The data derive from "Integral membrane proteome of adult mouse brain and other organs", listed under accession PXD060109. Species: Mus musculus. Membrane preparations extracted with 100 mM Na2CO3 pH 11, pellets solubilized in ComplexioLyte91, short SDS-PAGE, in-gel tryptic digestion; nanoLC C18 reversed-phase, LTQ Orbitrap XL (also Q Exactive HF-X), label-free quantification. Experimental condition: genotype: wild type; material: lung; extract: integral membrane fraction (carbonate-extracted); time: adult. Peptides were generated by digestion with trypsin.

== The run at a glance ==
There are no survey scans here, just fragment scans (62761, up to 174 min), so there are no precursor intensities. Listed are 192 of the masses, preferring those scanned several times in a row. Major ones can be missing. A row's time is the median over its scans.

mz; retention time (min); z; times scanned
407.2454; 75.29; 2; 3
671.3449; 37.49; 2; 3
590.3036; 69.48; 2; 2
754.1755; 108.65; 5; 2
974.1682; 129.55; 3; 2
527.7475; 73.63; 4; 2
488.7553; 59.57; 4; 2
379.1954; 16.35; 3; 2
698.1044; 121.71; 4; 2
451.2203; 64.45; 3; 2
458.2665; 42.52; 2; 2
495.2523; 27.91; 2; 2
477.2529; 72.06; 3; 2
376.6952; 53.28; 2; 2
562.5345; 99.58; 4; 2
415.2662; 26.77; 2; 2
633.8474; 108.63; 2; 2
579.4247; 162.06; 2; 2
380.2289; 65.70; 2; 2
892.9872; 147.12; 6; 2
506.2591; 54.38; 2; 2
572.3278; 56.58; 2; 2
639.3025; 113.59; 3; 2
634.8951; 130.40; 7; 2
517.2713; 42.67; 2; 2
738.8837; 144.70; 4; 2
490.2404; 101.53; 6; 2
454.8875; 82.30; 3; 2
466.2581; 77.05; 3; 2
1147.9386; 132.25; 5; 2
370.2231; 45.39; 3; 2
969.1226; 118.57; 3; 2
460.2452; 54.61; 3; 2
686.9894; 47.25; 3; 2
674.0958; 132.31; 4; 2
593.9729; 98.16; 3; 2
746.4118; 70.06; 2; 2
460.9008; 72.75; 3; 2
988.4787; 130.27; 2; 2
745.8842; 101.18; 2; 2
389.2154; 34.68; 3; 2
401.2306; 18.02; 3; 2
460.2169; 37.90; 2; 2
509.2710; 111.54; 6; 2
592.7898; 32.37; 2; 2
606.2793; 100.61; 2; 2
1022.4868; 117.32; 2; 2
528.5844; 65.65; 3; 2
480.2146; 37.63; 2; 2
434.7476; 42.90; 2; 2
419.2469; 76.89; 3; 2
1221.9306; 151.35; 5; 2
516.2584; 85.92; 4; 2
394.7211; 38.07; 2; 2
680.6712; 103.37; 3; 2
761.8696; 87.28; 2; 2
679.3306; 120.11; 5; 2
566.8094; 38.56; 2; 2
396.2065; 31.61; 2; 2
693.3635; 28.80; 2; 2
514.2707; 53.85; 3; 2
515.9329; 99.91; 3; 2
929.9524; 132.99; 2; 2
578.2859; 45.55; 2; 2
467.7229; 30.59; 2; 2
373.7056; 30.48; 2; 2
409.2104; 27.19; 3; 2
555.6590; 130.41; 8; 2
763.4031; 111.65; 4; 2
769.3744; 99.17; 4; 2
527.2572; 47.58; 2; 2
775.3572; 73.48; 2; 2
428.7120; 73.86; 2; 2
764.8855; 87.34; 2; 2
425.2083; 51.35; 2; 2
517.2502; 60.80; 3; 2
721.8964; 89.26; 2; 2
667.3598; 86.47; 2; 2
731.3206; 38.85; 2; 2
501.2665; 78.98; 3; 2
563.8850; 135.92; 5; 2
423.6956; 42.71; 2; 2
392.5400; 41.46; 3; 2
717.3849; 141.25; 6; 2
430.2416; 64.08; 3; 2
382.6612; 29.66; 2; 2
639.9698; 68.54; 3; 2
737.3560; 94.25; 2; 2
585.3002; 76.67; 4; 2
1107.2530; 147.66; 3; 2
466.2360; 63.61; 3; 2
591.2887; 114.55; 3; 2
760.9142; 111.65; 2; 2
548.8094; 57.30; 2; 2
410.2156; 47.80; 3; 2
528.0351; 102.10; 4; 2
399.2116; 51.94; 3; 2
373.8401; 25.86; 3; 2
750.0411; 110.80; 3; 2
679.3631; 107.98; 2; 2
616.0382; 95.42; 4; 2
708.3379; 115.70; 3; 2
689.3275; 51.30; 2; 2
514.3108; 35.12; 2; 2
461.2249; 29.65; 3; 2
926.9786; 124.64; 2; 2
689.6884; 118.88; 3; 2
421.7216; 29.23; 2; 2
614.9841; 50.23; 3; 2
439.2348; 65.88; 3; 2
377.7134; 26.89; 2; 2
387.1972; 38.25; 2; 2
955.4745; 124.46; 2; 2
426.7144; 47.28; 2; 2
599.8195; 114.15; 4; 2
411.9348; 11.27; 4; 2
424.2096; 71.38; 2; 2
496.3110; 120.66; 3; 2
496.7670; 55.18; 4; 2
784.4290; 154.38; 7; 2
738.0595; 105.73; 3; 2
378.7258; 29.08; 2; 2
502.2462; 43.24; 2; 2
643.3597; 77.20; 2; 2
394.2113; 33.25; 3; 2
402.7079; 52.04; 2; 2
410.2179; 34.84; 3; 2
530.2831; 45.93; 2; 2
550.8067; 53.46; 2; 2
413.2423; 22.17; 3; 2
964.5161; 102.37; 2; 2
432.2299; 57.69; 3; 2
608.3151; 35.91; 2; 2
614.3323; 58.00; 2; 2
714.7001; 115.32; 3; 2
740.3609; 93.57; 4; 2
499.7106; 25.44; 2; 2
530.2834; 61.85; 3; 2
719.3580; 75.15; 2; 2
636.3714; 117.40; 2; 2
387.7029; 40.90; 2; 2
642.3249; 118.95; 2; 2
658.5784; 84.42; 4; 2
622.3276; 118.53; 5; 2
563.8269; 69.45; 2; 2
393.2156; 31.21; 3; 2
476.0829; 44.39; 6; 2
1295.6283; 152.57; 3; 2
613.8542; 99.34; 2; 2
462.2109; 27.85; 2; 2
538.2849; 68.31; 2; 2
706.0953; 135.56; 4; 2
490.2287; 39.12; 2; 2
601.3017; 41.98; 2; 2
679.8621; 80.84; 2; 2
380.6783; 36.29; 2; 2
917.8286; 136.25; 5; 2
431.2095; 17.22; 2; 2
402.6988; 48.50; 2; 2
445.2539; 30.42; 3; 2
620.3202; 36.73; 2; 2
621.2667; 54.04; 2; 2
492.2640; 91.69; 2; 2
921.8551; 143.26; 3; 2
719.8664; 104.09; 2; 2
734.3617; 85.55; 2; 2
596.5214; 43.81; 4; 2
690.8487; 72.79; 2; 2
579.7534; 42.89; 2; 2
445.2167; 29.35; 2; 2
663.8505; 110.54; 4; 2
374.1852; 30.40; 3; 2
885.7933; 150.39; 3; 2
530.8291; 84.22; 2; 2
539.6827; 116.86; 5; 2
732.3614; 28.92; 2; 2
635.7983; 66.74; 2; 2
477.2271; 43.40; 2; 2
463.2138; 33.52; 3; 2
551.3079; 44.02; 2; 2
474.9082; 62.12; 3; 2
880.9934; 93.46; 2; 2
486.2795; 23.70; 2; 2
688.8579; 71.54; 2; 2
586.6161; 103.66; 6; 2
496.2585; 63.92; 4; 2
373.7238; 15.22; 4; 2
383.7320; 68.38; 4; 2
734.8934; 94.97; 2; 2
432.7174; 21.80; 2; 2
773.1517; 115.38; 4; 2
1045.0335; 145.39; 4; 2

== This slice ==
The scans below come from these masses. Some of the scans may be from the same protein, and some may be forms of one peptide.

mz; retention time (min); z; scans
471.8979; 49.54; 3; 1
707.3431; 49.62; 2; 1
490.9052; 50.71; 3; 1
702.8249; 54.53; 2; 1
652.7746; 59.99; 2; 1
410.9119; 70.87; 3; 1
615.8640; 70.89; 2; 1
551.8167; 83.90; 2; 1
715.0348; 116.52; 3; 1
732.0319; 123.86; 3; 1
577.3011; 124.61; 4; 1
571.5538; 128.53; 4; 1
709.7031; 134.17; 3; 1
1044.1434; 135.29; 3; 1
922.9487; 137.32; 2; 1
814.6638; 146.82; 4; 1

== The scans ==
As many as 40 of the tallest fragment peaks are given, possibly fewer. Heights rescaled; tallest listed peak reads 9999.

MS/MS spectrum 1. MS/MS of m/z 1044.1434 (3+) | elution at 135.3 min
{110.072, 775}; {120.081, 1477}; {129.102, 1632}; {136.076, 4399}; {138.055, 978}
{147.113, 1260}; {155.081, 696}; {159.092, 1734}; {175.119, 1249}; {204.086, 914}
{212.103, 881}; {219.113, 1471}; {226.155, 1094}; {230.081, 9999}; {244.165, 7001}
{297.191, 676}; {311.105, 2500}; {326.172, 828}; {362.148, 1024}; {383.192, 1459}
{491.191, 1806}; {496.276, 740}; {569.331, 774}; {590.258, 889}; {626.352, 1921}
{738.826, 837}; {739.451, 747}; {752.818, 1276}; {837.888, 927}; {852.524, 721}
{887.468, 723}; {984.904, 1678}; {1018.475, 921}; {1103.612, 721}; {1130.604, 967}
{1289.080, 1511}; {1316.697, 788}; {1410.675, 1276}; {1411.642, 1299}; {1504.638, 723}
Fragment assignments: 129.102: y1-H2O | 136.076: immonium Y | 147.113: y1 | 159.092: immonium W | 212.103: internal-PGG | 226.155: y2-H2O | 244.165: y2 | 311.105: b2 | 326.172: internal-PLD | 383.192: internal-GPLD | 569.331: y5 | 626.352: y6 | 852.524: y8 | 1130.604: y10 | 1316.697: y11 | 1410.675: y25++
Top hit: YM(+15.99)PGGLC(+57.02)GYDRDGC(+57.02)PVWYDIIGPLDPK (fairly confident, 90%)

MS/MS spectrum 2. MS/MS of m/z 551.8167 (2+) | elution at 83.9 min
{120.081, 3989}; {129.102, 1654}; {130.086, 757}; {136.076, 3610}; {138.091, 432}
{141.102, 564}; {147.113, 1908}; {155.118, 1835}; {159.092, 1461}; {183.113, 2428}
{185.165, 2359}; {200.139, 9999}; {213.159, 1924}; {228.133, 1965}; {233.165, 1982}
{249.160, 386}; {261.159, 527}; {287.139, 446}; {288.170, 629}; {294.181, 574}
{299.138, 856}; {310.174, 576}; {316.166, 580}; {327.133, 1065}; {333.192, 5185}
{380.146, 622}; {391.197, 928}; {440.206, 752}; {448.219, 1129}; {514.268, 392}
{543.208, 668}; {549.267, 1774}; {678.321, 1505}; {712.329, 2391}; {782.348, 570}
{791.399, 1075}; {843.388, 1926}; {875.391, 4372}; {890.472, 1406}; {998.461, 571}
Fragment assignments: 129.102: y1-H2O | 130.086: y1-NH3 | 147.113: y1 | 159.092: immonium W | 185.165: a2 | 213.159: b2 | 316.166: y2-NH3 | 333.192: y2 | 678.321: y6 | 791.399: y7 | 890.472: y8
Top hit: IVVLGSNSWK (confident, 99%)
Probable co-eluting peptide: NLYYTDWK [z=2] - 228.133: b2 | 391.197: b3 | 448.219: y3 | 549.267: y4 | 712.329: y5 | 875.391: y6

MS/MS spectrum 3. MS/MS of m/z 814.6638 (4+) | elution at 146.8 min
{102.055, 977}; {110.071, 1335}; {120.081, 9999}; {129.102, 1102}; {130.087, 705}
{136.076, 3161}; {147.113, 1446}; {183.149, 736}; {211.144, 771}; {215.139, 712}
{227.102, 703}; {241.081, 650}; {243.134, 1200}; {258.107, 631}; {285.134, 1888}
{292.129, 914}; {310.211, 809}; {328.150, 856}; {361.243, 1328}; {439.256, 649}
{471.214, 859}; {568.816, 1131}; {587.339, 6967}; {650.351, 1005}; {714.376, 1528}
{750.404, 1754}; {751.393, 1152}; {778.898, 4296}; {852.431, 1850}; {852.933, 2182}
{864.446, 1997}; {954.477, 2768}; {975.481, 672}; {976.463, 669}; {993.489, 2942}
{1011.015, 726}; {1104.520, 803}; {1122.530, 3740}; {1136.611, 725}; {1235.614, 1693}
Fragment assignments: 102.055: immonium E | 110.071: immonium H | 120.081: immonium F | 129.102: y1-H2O | 130.087: y1-NH3 | 136.076: immonium Y | 147.113: y1 | 183.149: internal-PL-CO | 211.144: internal-PL | 215.139: internal-TL | 227.102: internal-PE | 243.134: internal-LE | 258.107: internal-QE | 285.134: b2 | 292.129: internal-YQ | 310.211: internal-PLV | 328.150: internal-PET | 361.243: y3 | 439.256: internal-PLVE | 471.214: b3 | 568.816: b9++ | 587.339: y5 | 650.351: b10++ | 714.376: b11++ | 750.404: y6 | 778.898: b12++ | 852.431: b13++ | 852.933: b13++ iso1 | 864.446: y7 | 954.477: b15++ | 975.481: y8-H2O | 976.463: y8-NH3 | 993.489: y8 | 1011.015: b16++ | 1104.520: y9-H2O | 1122.530: y9 | 1235.614: y10
Top hit: HFWKPLVEVYQEFFGLLEENYPETLK (confident, 99%)

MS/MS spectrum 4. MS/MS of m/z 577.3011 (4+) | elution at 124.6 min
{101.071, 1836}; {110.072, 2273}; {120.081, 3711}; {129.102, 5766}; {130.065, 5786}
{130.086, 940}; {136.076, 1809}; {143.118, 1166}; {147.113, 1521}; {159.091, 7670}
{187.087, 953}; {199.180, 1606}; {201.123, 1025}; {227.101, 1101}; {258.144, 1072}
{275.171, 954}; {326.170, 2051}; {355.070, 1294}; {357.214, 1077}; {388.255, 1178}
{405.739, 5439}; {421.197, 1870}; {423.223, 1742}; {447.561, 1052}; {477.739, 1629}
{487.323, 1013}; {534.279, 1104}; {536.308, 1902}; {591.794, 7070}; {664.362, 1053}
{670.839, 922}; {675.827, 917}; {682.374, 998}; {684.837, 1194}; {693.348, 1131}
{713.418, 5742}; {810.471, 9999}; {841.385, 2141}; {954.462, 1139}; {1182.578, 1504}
Fragment assignments: 101.071: immonium Q | 110.072: immonium H | 129.102: y1-H2O | 130.086: y1-NH3 | 147.113: y1 | 159.091: immonium W | 227.101: internal-PE | 258.144: y2-NH3 | 275.171: y2 | 326.170: internal-PEV | 357.214: y6++ | 388.255: y3 | 405.739: y7++ | 421.197: b7++ | 423.223: internal-PPEV | 477.739: b8++ | 487.323: y4 | 534.279: b9++ | 536.308: internal-PPEVI | 591.794: b10++ | 664.362: internal-PPEVIQ | 675.827: b11-H2O++ | 684.837: b11++ | 713.418: y6 | 810.471: y7 | 841.385: b7 | 954.462: b8 | 1182.578: b10
Top hit: KTMDIDHILDWQPPEVIQK (confident, 99%)

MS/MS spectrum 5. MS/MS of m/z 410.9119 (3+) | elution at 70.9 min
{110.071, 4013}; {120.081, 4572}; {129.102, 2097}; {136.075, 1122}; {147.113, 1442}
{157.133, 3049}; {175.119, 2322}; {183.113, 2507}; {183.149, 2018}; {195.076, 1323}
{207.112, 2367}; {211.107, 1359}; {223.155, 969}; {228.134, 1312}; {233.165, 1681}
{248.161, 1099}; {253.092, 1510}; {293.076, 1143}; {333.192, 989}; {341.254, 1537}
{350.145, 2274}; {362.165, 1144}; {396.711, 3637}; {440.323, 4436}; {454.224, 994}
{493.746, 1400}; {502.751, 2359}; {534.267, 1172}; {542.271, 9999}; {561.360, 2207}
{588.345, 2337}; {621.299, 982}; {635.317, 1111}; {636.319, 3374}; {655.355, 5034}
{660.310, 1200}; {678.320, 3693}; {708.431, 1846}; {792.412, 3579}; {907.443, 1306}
Against scan 2, this peptide measures about 128.10 Da heavier. Recurring here: scan 2's y1, y2 and y6. Moved by the same mass: that scan's b2 to 341.254 (b3 here).
Fragment assignments: 129.102: y1-H2O | 147.113: y1 | 333.192: y2 | 341.254: b3 | 440.323: b4 | 534.267: y4 | 621.299: y5 | 660.310: y6-H2O | 678.320: y6
Top hit: KIVVLGSNSWK (confident, 99%)
Probable co-eluting peptide: INPDHIGFYR [z=3] - 175.119: y1 | 228.134: b2 | 542.271: y4 | 655.355: y5 | 792.412: y6 | 907.443: y7

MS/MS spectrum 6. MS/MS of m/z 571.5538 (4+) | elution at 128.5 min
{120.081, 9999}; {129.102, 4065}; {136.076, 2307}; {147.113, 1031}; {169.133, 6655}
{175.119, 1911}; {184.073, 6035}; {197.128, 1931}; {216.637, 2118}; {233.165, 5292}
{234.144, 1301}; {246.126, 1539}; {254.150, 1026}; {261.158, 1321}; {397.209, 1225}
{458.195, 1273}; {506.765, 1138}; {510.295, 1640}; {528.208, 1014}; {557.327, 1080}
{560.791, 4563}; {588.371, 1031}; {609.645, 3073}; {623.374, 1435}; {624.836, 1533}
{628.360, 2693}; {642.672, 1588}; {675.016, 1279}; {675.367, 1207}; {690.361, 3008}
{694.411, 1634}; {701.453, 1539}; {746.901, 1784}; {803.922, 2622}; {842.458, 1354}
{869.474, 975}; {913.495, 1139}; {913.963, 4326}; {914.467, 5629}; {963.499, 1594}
Fragment assignments: 120.081: immonium F | 136.076: immonium Y | 169.133: internal-PV-CO | 175.119: y1 | 197.128: internal-PV | 216.637: y3++ | 233.165: a2 | 254.150: internal-PVG | 261.158: b2 | 560.791: y9++ | 609.645: y15+++ | 624.836: y10++ | 642.672: y16+++ | 675.016: y17+++ | 690.361: y11++ | 746.901: y12++ | 803.922: y13++ | 913.963: y15++ | 914.467: y15++ iso1 | 963.499: y16++
Top hit: LFPVGYNLMKPFLSEDTRR (confident, 99%)

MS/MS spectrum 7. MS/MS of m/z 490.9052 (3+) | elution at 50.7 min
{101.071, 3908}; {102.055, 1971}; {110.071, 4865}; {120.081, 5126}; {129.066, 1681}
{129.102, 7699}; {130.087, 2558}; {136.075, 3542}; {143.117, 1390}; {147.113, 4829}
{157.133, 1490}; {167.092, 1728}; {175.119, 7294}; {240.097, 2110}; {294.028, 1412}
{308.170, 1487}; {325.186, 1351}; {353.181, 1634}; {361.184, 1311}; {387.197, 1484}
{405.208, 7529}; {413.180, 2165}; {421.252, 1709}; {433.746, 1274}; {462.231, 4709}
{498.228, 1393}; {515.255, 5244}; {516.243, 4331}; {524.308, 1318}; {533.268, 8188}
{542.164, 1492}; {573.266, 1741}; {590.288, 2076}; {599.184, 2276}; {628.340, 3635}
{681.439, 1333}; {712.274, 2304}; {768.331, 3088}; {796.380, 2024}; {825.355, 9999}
Fragment assignments: 101.071: immonium Q | 102.055: immonium E | 110.071: immonium H | 175.119: y1 | 308.170: internal-LH(+57.02) | 387.197: y3-H2O | 405.208: y3 | 413.180: b6++ | 421.252: b3 | 515.255: y4-H2O | 516.243: y4-NH3 | 533.268: y4 | 599.184: internal-H(+57.02)EC(+57.02)D | 628.340: y5-H2O | 825.355: b6
Top hit: ILH(+57.02)EC(+57.02)DLQTER (tentative, 60%) or (+57.02)-ILHEC(+57.02)DLQTER (doubtful, 10%)

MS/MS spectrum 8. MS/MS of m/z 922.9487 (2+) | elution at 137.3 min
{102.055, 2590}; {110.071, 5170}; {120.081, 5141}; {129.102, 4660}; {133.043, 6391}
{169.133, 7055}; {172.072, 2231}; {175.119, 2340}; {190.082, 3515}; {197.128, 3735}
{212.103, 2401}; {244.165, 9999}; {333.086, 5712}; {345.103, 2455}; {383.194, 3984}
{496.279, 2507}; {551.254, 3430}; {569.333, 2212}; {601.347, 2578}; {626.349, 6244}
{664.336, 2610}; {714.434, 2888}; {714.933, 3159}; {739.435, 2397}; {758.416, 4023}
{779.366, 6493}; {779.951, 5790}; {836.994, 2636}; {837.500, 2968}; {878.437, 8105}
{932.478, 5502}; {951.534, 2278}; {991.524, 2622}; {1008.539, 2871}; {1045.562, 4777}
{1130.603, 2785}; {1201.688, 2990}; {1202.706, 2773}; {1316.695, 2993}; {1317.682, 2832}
Against scan 1, the neutral mass is about 1285.53 Da lighter. Shared peaks include scan 1's y2, y5, y6, y10 and y11.
Fragment assignments: 129.102: y1-H2O | 133.043: immonium C(cam) | 244.165: y2 | 333.086: b3 | 383.194: internal-GPLD | 569.333: y5 | 626.349: y6 | 739.435: y7 | 1130.603: y10 | 1316.695: y11
Top hit: DGC(+57.02)PVWYDIIGPLDPK (fairly confident, 90%)

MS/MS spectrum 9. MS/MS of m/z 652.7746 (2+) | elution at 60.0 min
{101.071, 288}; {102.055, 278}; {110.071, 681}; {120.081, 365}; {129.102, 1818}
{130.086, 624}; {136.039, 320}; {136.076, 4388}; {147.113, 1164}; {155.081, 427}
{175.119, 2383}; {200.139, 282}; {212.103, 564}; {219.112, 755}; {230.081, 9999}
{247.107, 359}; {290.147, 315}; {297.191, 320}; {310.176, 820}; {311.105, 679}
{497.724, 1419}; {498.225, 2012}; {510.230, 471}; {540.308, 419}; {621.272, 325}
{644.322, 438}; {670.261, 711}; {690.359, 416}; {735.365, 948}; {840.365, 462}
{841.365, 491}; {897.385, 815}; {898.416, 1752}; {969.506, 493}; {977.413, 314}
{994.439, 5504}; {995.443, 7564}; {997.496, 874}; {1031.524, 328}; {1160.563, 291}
Fragment assignments: 136.076: immonium Y | 175.119: y1 | 212.103: internal-PGG | 247.107: b2-CH4SO | 290.147: y2 | 311.105: b2 | 497.724: y9++ | 510.230: y4 | 670.261: y5 | 840.365: y7 | 841.365: y7 iso1 | 897.385: y8 | 977.413: y9-NH3 | 994.439: y9
Top hit: YM(+15.99)PGGLC(+57.02)GYDR (confident, 99%)

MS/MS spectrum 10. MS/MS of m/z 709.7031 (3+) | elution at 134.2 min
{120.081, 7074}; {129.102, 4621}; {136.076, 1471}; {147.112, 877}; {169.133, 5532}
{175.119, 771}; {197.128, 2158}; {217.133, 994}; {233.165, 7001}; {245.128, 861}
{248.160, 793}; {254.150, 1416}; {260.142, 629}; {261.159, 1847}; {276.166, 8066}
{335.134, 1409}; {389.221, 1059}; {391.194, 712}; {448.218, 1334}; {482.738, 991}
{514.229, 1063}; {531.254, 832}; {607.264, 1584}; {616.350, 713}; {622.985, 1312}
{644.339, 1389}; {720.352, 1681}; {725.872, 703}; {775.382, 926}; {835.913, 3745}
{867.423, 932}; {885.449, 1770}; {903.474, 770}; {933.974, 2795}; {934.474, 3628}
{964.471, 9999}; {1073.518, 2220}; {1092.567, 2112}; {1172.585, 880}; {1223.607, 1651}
Compared with scan 6, this peptide measures about 156.10 Da lighter. Shared peaks include scan 6's b2 and y1. Moved by the same mass, divided by the ion's charge: that scan's y9++ to 482.738 (y8++ here), y13++ to 725.872 (y12++ here), y15++ to 835.913 (y14++ here), y16++ to 885.449 (y15++ here), y17+++ to 622.985 (y16+++ here).
Fragment assignments: 120.081: immonium F | 136.076: immonium Y | 169.133: internal-PV-CO | 175.119: y1 | 197.128: internal-PV | 217.133: internal-FP-CO | 233.165: a2 | 245.128: internal-FP | 254.150: internal-PVG | 260.142: internal-MK | 261.159: b2 | 276.166: y2 | 335.134: internal-GYN | 391.194: y3 | 448.218: internal-GYNL | 482.738: y8++ | 531.254: internal-PVGYN | 607.264: y5 | 622.985: y16+++ | 644.339: internal-PVGYNL | 720.352: y6 | 725.872: y12++ | 835.913: y14++ | 867.423: y7 | 885.449: y15++ | 933.974: y16++ | 934.474: y16++ iso1 | 964.471: y8 | 1092.567: y9 | 1223.607: y10
Top hit: LFPVGYNLMKPFLSEDTR (confident, 99%)

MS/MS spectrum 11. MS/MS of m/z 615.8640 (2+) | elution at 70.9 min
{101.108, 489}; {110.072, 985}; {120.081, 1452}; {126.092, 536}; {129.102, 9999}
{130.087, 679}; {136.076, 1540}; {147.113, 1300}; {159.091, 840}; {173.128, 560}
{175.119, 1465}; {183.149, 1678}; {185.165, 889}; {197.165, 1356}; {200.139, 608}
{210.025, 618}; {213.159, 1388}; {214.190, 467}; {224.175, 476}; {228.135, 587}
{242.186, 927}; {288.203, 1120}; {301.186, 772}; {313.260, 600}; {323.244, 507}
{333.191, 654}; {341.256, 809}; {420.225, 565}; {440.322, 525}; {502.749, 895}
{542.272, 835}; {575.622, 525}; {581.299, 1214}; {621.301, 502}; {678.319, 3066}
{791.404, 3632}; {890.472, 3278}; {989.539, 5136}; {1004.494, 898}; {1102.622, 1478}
Same neutral mass as scan 5, in a different charge state and at about the same time. Shared peaks include scan 5's b3, b4, y1, y2, y5 and y6.
Fragment assignments: 101.108: a1 | 129.102: y1-H2O | 130.087: y1-NH3 | 147.113: y1 | 159.091: immonium W | 185.165: internal-IV-CO | 213.159: internal-IV | 214.190: a2 | 224.175: b2-H2O | 242.186: b2 | 313.260: a3 | 323.244: b3-H2O | 333.191: y2 | 341.256: b3 | 420.225: y3 | 440.322: b4 | 621.301: y5 | 678.319: y6 | 791.404: y7 | 890.472: y8 | 989.539: y9 | 1102.622: y10
Top hit: KIVVLGSNSWK (confident, 99%)

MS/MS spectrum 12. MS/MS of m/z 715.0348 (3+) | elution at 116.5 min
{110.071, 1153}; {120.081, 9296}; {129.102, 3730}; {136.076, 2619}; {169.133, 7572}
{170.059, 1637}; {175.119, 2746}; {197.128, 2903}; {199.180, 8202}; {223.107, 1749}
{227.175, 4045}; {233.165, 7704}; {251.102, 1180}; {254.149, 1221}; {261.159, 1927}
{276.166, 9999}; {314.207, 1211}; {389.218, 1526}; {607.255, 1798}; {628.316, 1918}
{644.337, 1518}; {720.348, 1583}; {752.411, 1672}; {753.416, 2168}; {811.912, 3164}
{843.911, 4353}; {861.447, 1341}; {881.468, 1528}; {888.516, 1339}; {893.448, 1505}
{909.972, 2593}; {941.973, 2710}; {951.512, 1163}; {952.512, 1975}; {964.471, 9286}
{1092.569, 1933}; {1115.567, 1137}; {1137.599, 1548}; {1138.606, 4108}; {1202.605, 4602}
Against scan 10, this peptide measures about 16.00 Da heavier. Shared peaks include scan 10's b2, y1, y2, y6, y8 and y9. Moved by the same mass, divided by the ion's charge: that scan's y14++ to 843.911, y15++ to 893.448, y16++ to 941.973, y16+++ to 628.316.
Fragment assignments: 120.081: immonium F | 136.076: immonium Y | 169.133: internal-PV-CO | 175.119: y1 | 197.128: internal-PV | 233.165: a2 | 254.149: internal-PVG | 261.159: b2 | 276.166: y2 | 389.218: internal-LM(+15.99)K | 628.316: y16+++ | 644.337: internal-PVGYNL | 720.348: y6 | 811.912: y14-CH4SO++ | 843.911: y14++ | 861.447: y15-CH4SO++ | 893.448: y15++ | 909.972: y16-CH4SO++ | 941.973: y16++ | 964.471: y8 | 1092.569: y9
Top hit: LFPVGYNLM(+15.99)KPFLSEDTR (fairly confident, 90%)

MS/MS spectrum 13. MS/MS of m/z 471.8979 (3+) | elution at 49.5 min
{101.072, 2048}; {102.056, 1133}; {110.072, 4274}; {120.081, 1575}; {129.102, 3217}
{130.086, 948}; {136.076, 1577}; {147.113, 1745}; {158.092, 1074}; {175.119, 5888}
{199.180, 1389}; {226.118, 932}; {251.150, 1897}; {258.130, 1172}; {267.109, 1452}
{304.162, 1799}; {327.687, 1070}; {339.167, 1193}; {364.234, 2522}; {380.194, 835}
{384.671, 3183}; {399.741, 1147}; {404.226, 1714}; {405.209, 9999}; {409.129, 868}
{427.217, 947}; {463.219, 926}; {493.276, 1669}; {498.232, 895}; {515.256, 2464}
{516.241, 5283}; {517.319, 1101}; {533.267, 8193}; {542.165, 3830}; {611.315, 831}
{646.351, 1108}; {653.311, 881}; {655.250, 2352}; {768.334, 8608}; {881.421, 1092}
Fragment assignments: 101.072: immonium Q | 102.056: immonium E | 110.072: immonium H | 158.092: y1-NH3 | 175.119: y1 | 199.180: a2 | 251.150: internal-LH | 258.130: y4-H2O++ | 267.109: internal-HE | 304.162: y2 | 364.234: b3 | 380.194: internal-LHE | 384.671: b6++ | 405.209: y3 | 493.276: b4 | 515.256: y4-H2O | 516.241: y4-NH3 | 533.267: y4 | 542.165: internal-HEC(+57.02)D | 646.351: y5 | 653.311: b5 | 768.334: b6 | 881.421: b7
Top hit: ILHEC(+57.02)DLQTER (confident, 99%)

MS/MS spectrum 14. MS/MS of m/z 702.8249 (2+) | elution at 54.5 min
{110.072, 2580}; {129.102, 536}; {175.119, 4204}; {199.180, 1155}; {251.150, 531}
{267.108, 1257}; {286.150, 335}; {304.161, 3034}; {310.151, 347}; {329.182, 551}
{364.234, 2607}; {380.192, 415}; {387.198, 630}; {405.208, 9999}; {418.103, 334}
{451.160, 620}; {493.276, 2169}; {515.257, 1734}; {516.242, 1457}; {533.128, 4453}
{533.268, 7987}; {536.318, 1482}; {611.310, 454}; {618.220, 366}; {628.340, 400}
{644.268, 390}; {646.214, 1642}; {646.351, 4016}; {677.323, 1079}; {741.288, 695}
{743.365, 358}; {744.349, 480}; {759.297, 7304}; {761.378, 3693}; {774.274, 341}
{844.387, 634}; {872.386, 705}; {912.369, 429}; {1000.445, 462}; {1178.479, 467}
Compared with scan 13, the neutral mass is about 9.04 Da lighter. Recurring here: that scan's b3, b4, y1, y2, y3, y4 and y5. Moved by the same mass: scan 13's b5 to 644.268, b6 to 759.297, b7 to 872.386.
Fragment assignments: 110.072: immonium H | 175.119: y1 | 199.180: a2 | 251.150: internal-LH | 267.108: internal-HE | 286.150: y2-H2O | 304.161: y2 | 364.234: b3 | 380.192: internal-LHE | 387.198: y3-H2O | 405.208: y3 | 418.103: internal-HEC(+47.98) | 493.276: b4 | 515.257: y4-H2O | 516.242: y4-NH3 | 533.128: internal-HEC(+47.98)D | 533.268: y4 | 628.340: y5-H2O | 644.268: b5 | 646.351: y5 | 741.288: b6-H2O | 743.365: y6-H2O | 744.349: y6-NH3 | 759.297: b6 | 761.378: y6 | 844.387: a7 | 872.386: b7 | 912.369: y7 | 1000.445: b8 | 1178.479: y9
Top hit: ILHEC(+47.98)DLQTER (fairly confident, 90%)

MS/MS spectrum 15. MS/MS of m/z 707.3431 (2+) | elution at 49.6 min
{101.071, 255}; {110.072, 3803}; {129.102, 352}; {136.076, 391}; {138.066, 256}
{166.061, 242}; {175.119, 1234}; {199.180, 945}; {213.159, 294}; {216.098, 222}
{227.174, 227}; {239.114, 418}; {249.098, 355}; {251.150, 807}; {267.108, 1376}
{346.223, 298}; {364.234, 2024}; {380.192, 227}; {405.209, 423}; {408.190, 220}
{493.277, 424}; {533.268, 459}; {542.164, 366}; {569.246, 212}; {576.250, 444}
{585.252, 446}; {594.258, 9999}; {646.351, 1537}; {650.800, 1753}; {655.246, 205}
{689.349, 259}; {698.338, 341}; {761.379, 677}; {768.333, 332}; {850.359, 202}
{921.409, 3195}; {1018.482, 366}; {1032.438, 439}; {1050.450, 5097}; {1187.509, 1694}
Same neutral mass as scan 13, at another charge and at about the same time. The peaks in common include that scan's b3, b4, b6, y1, y3, y4 and y5.
Fragment assignments: 101.071: immonium Q | 110.072: immonium H | 175.119: y1 | 199.180: a2 | 227.174: b2 | 239.114: internal-HE-CO | 249.098: internal-HE-H2O | 251.150: internal-LH | 267.108: internal-HE | 346.223: b3-H2O | 364.234: b3 | 380.192: internal-LHE | 405.209: y3 | 493.277: b4 | 533.268: y4 | 542.164: internal-HEC(+57.02)D | 585.252: y9-H2O++ | 594.258: y9++ | 646.351: y5 | 650.800: y10++ | 698.338: prec-H2O++ | 761.379: y6 | 768.333: b6 | 921.409: y7 | 1032.438: y8-H2O | 1050.450: y8 | 1187.509: y9
Top hit: ILHEC(+57.02)DLQTER (confident, 99%)

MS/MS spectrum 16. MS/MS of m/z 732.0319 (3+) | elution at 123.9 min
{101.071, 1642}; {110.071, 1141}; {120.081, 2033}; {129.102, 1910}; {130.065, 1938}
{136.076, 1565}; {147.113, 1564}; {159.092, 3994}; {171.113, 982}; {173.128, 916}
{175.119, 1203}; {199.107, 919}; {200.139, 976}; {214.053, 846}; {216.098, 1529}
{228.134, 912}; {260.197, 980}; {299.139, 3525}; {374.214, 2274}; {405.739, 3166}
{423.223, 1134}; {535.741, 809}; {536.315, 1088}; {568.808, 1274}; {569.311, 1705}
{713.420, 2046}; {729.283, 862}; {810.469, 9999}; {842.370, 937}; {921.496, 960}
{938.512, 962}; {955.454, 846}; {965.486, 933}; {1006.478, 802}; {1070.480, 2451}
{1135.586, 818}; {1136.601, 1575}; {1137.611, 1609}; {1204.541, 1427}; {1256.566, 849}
Relative to scan 4, the neutral mass is about 112.10 Da lighter. Shared peaks include that scan's y1, y6, y7 and y7++. Moved by the same mass, divided by the ion's charge: that scan's b7 to 729.283 (b6 here), b8 to 842.370 (b7 here), b10 to 1070.480 (b9 here), b10++ to 535.741 (b9++ here).
Fragment assignments: 101.071: immonium Q | 110.071: immonium H | 129.102: y1-H2O | 147.113: y1 | 159.092: immonium W | 405.739: y7++ | 423.223: internal-PPEV | 535.741: b9++ | 713.420: y6 | 729.283: b6 | 810.469: y7 | 842.370: b7 | 921.496: y8-NH3 | 955.454: b8 | 1006.478: b9-CH4SO | 1070.480: b9 | 1256.566: b10
Top hit: TM(+15.99)DIDHILDWQPPEVIQK (fairly confident, 90%)

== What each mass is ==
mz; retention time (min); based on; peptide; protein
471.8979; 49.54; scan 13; ILHEC(+57.02)DLQTER; Sec14l3
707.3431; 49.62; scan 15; ILHEC(+57.02)DLQTER; Sec14l3
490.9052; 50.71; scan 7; ILH(+57.02)EC(+57.02)DLQTER (uncertain); Sec14l3, if the peptide is right
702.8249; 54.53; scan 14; ILHEC(+47.98)DLQTER; Sec14l3
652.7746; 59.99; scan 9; YM(+15.99)PGGLC(+57.02)GYDR; Sec14l3
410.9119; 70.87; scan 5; KIVVLGSNSWK; Sec14l3
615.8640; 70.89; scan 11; KIVVLGSNSWK; Sec14l3
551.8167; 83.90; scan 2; IVVLGSNSWK; Sec14l3
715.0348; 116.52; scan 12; LFPVGYNLM(+15.99)KPFLSEDTR; Sec14l3
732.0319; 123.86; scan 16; TM(+15.99)DIDHILDWQPPEVIQK; Sec14l3
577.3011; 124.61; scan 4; KTMDIDHILDWQPPEVIQK; Sec14l3
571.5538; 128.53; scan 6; LFPVGYNLMKPFLSEDTRR; Sec14l3
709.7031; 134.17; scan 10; LFPVGYNLMKPFLSEDTR; Sec14l3
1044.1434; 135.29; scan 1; YM(+15.99)PGGLC(+57.02)GYDRDGC(+57.02)PVWYDIIGPLDPK; Sec14l3
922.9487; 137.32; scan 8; DGC(+57.02)PVWYDIIGPLDPK; Sec14l3
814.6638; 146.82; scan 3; HFWKPLVEVYQEFFGLLEENYPETLK; Sec14l3

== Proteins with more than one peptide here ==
- Scans 1, 2, 3, 4, 5, 6, 8, 9, 10, 11, 12, 13, 14, 15 and 16: 11 peptides of SEC14-like 3 (S. cerevisiae) (Sec14l3, Q5SQ27). These scans cover residues 64-109, 131-141, 162-187 and 197-226 of its 401 residues. Scan 7 may belong here too.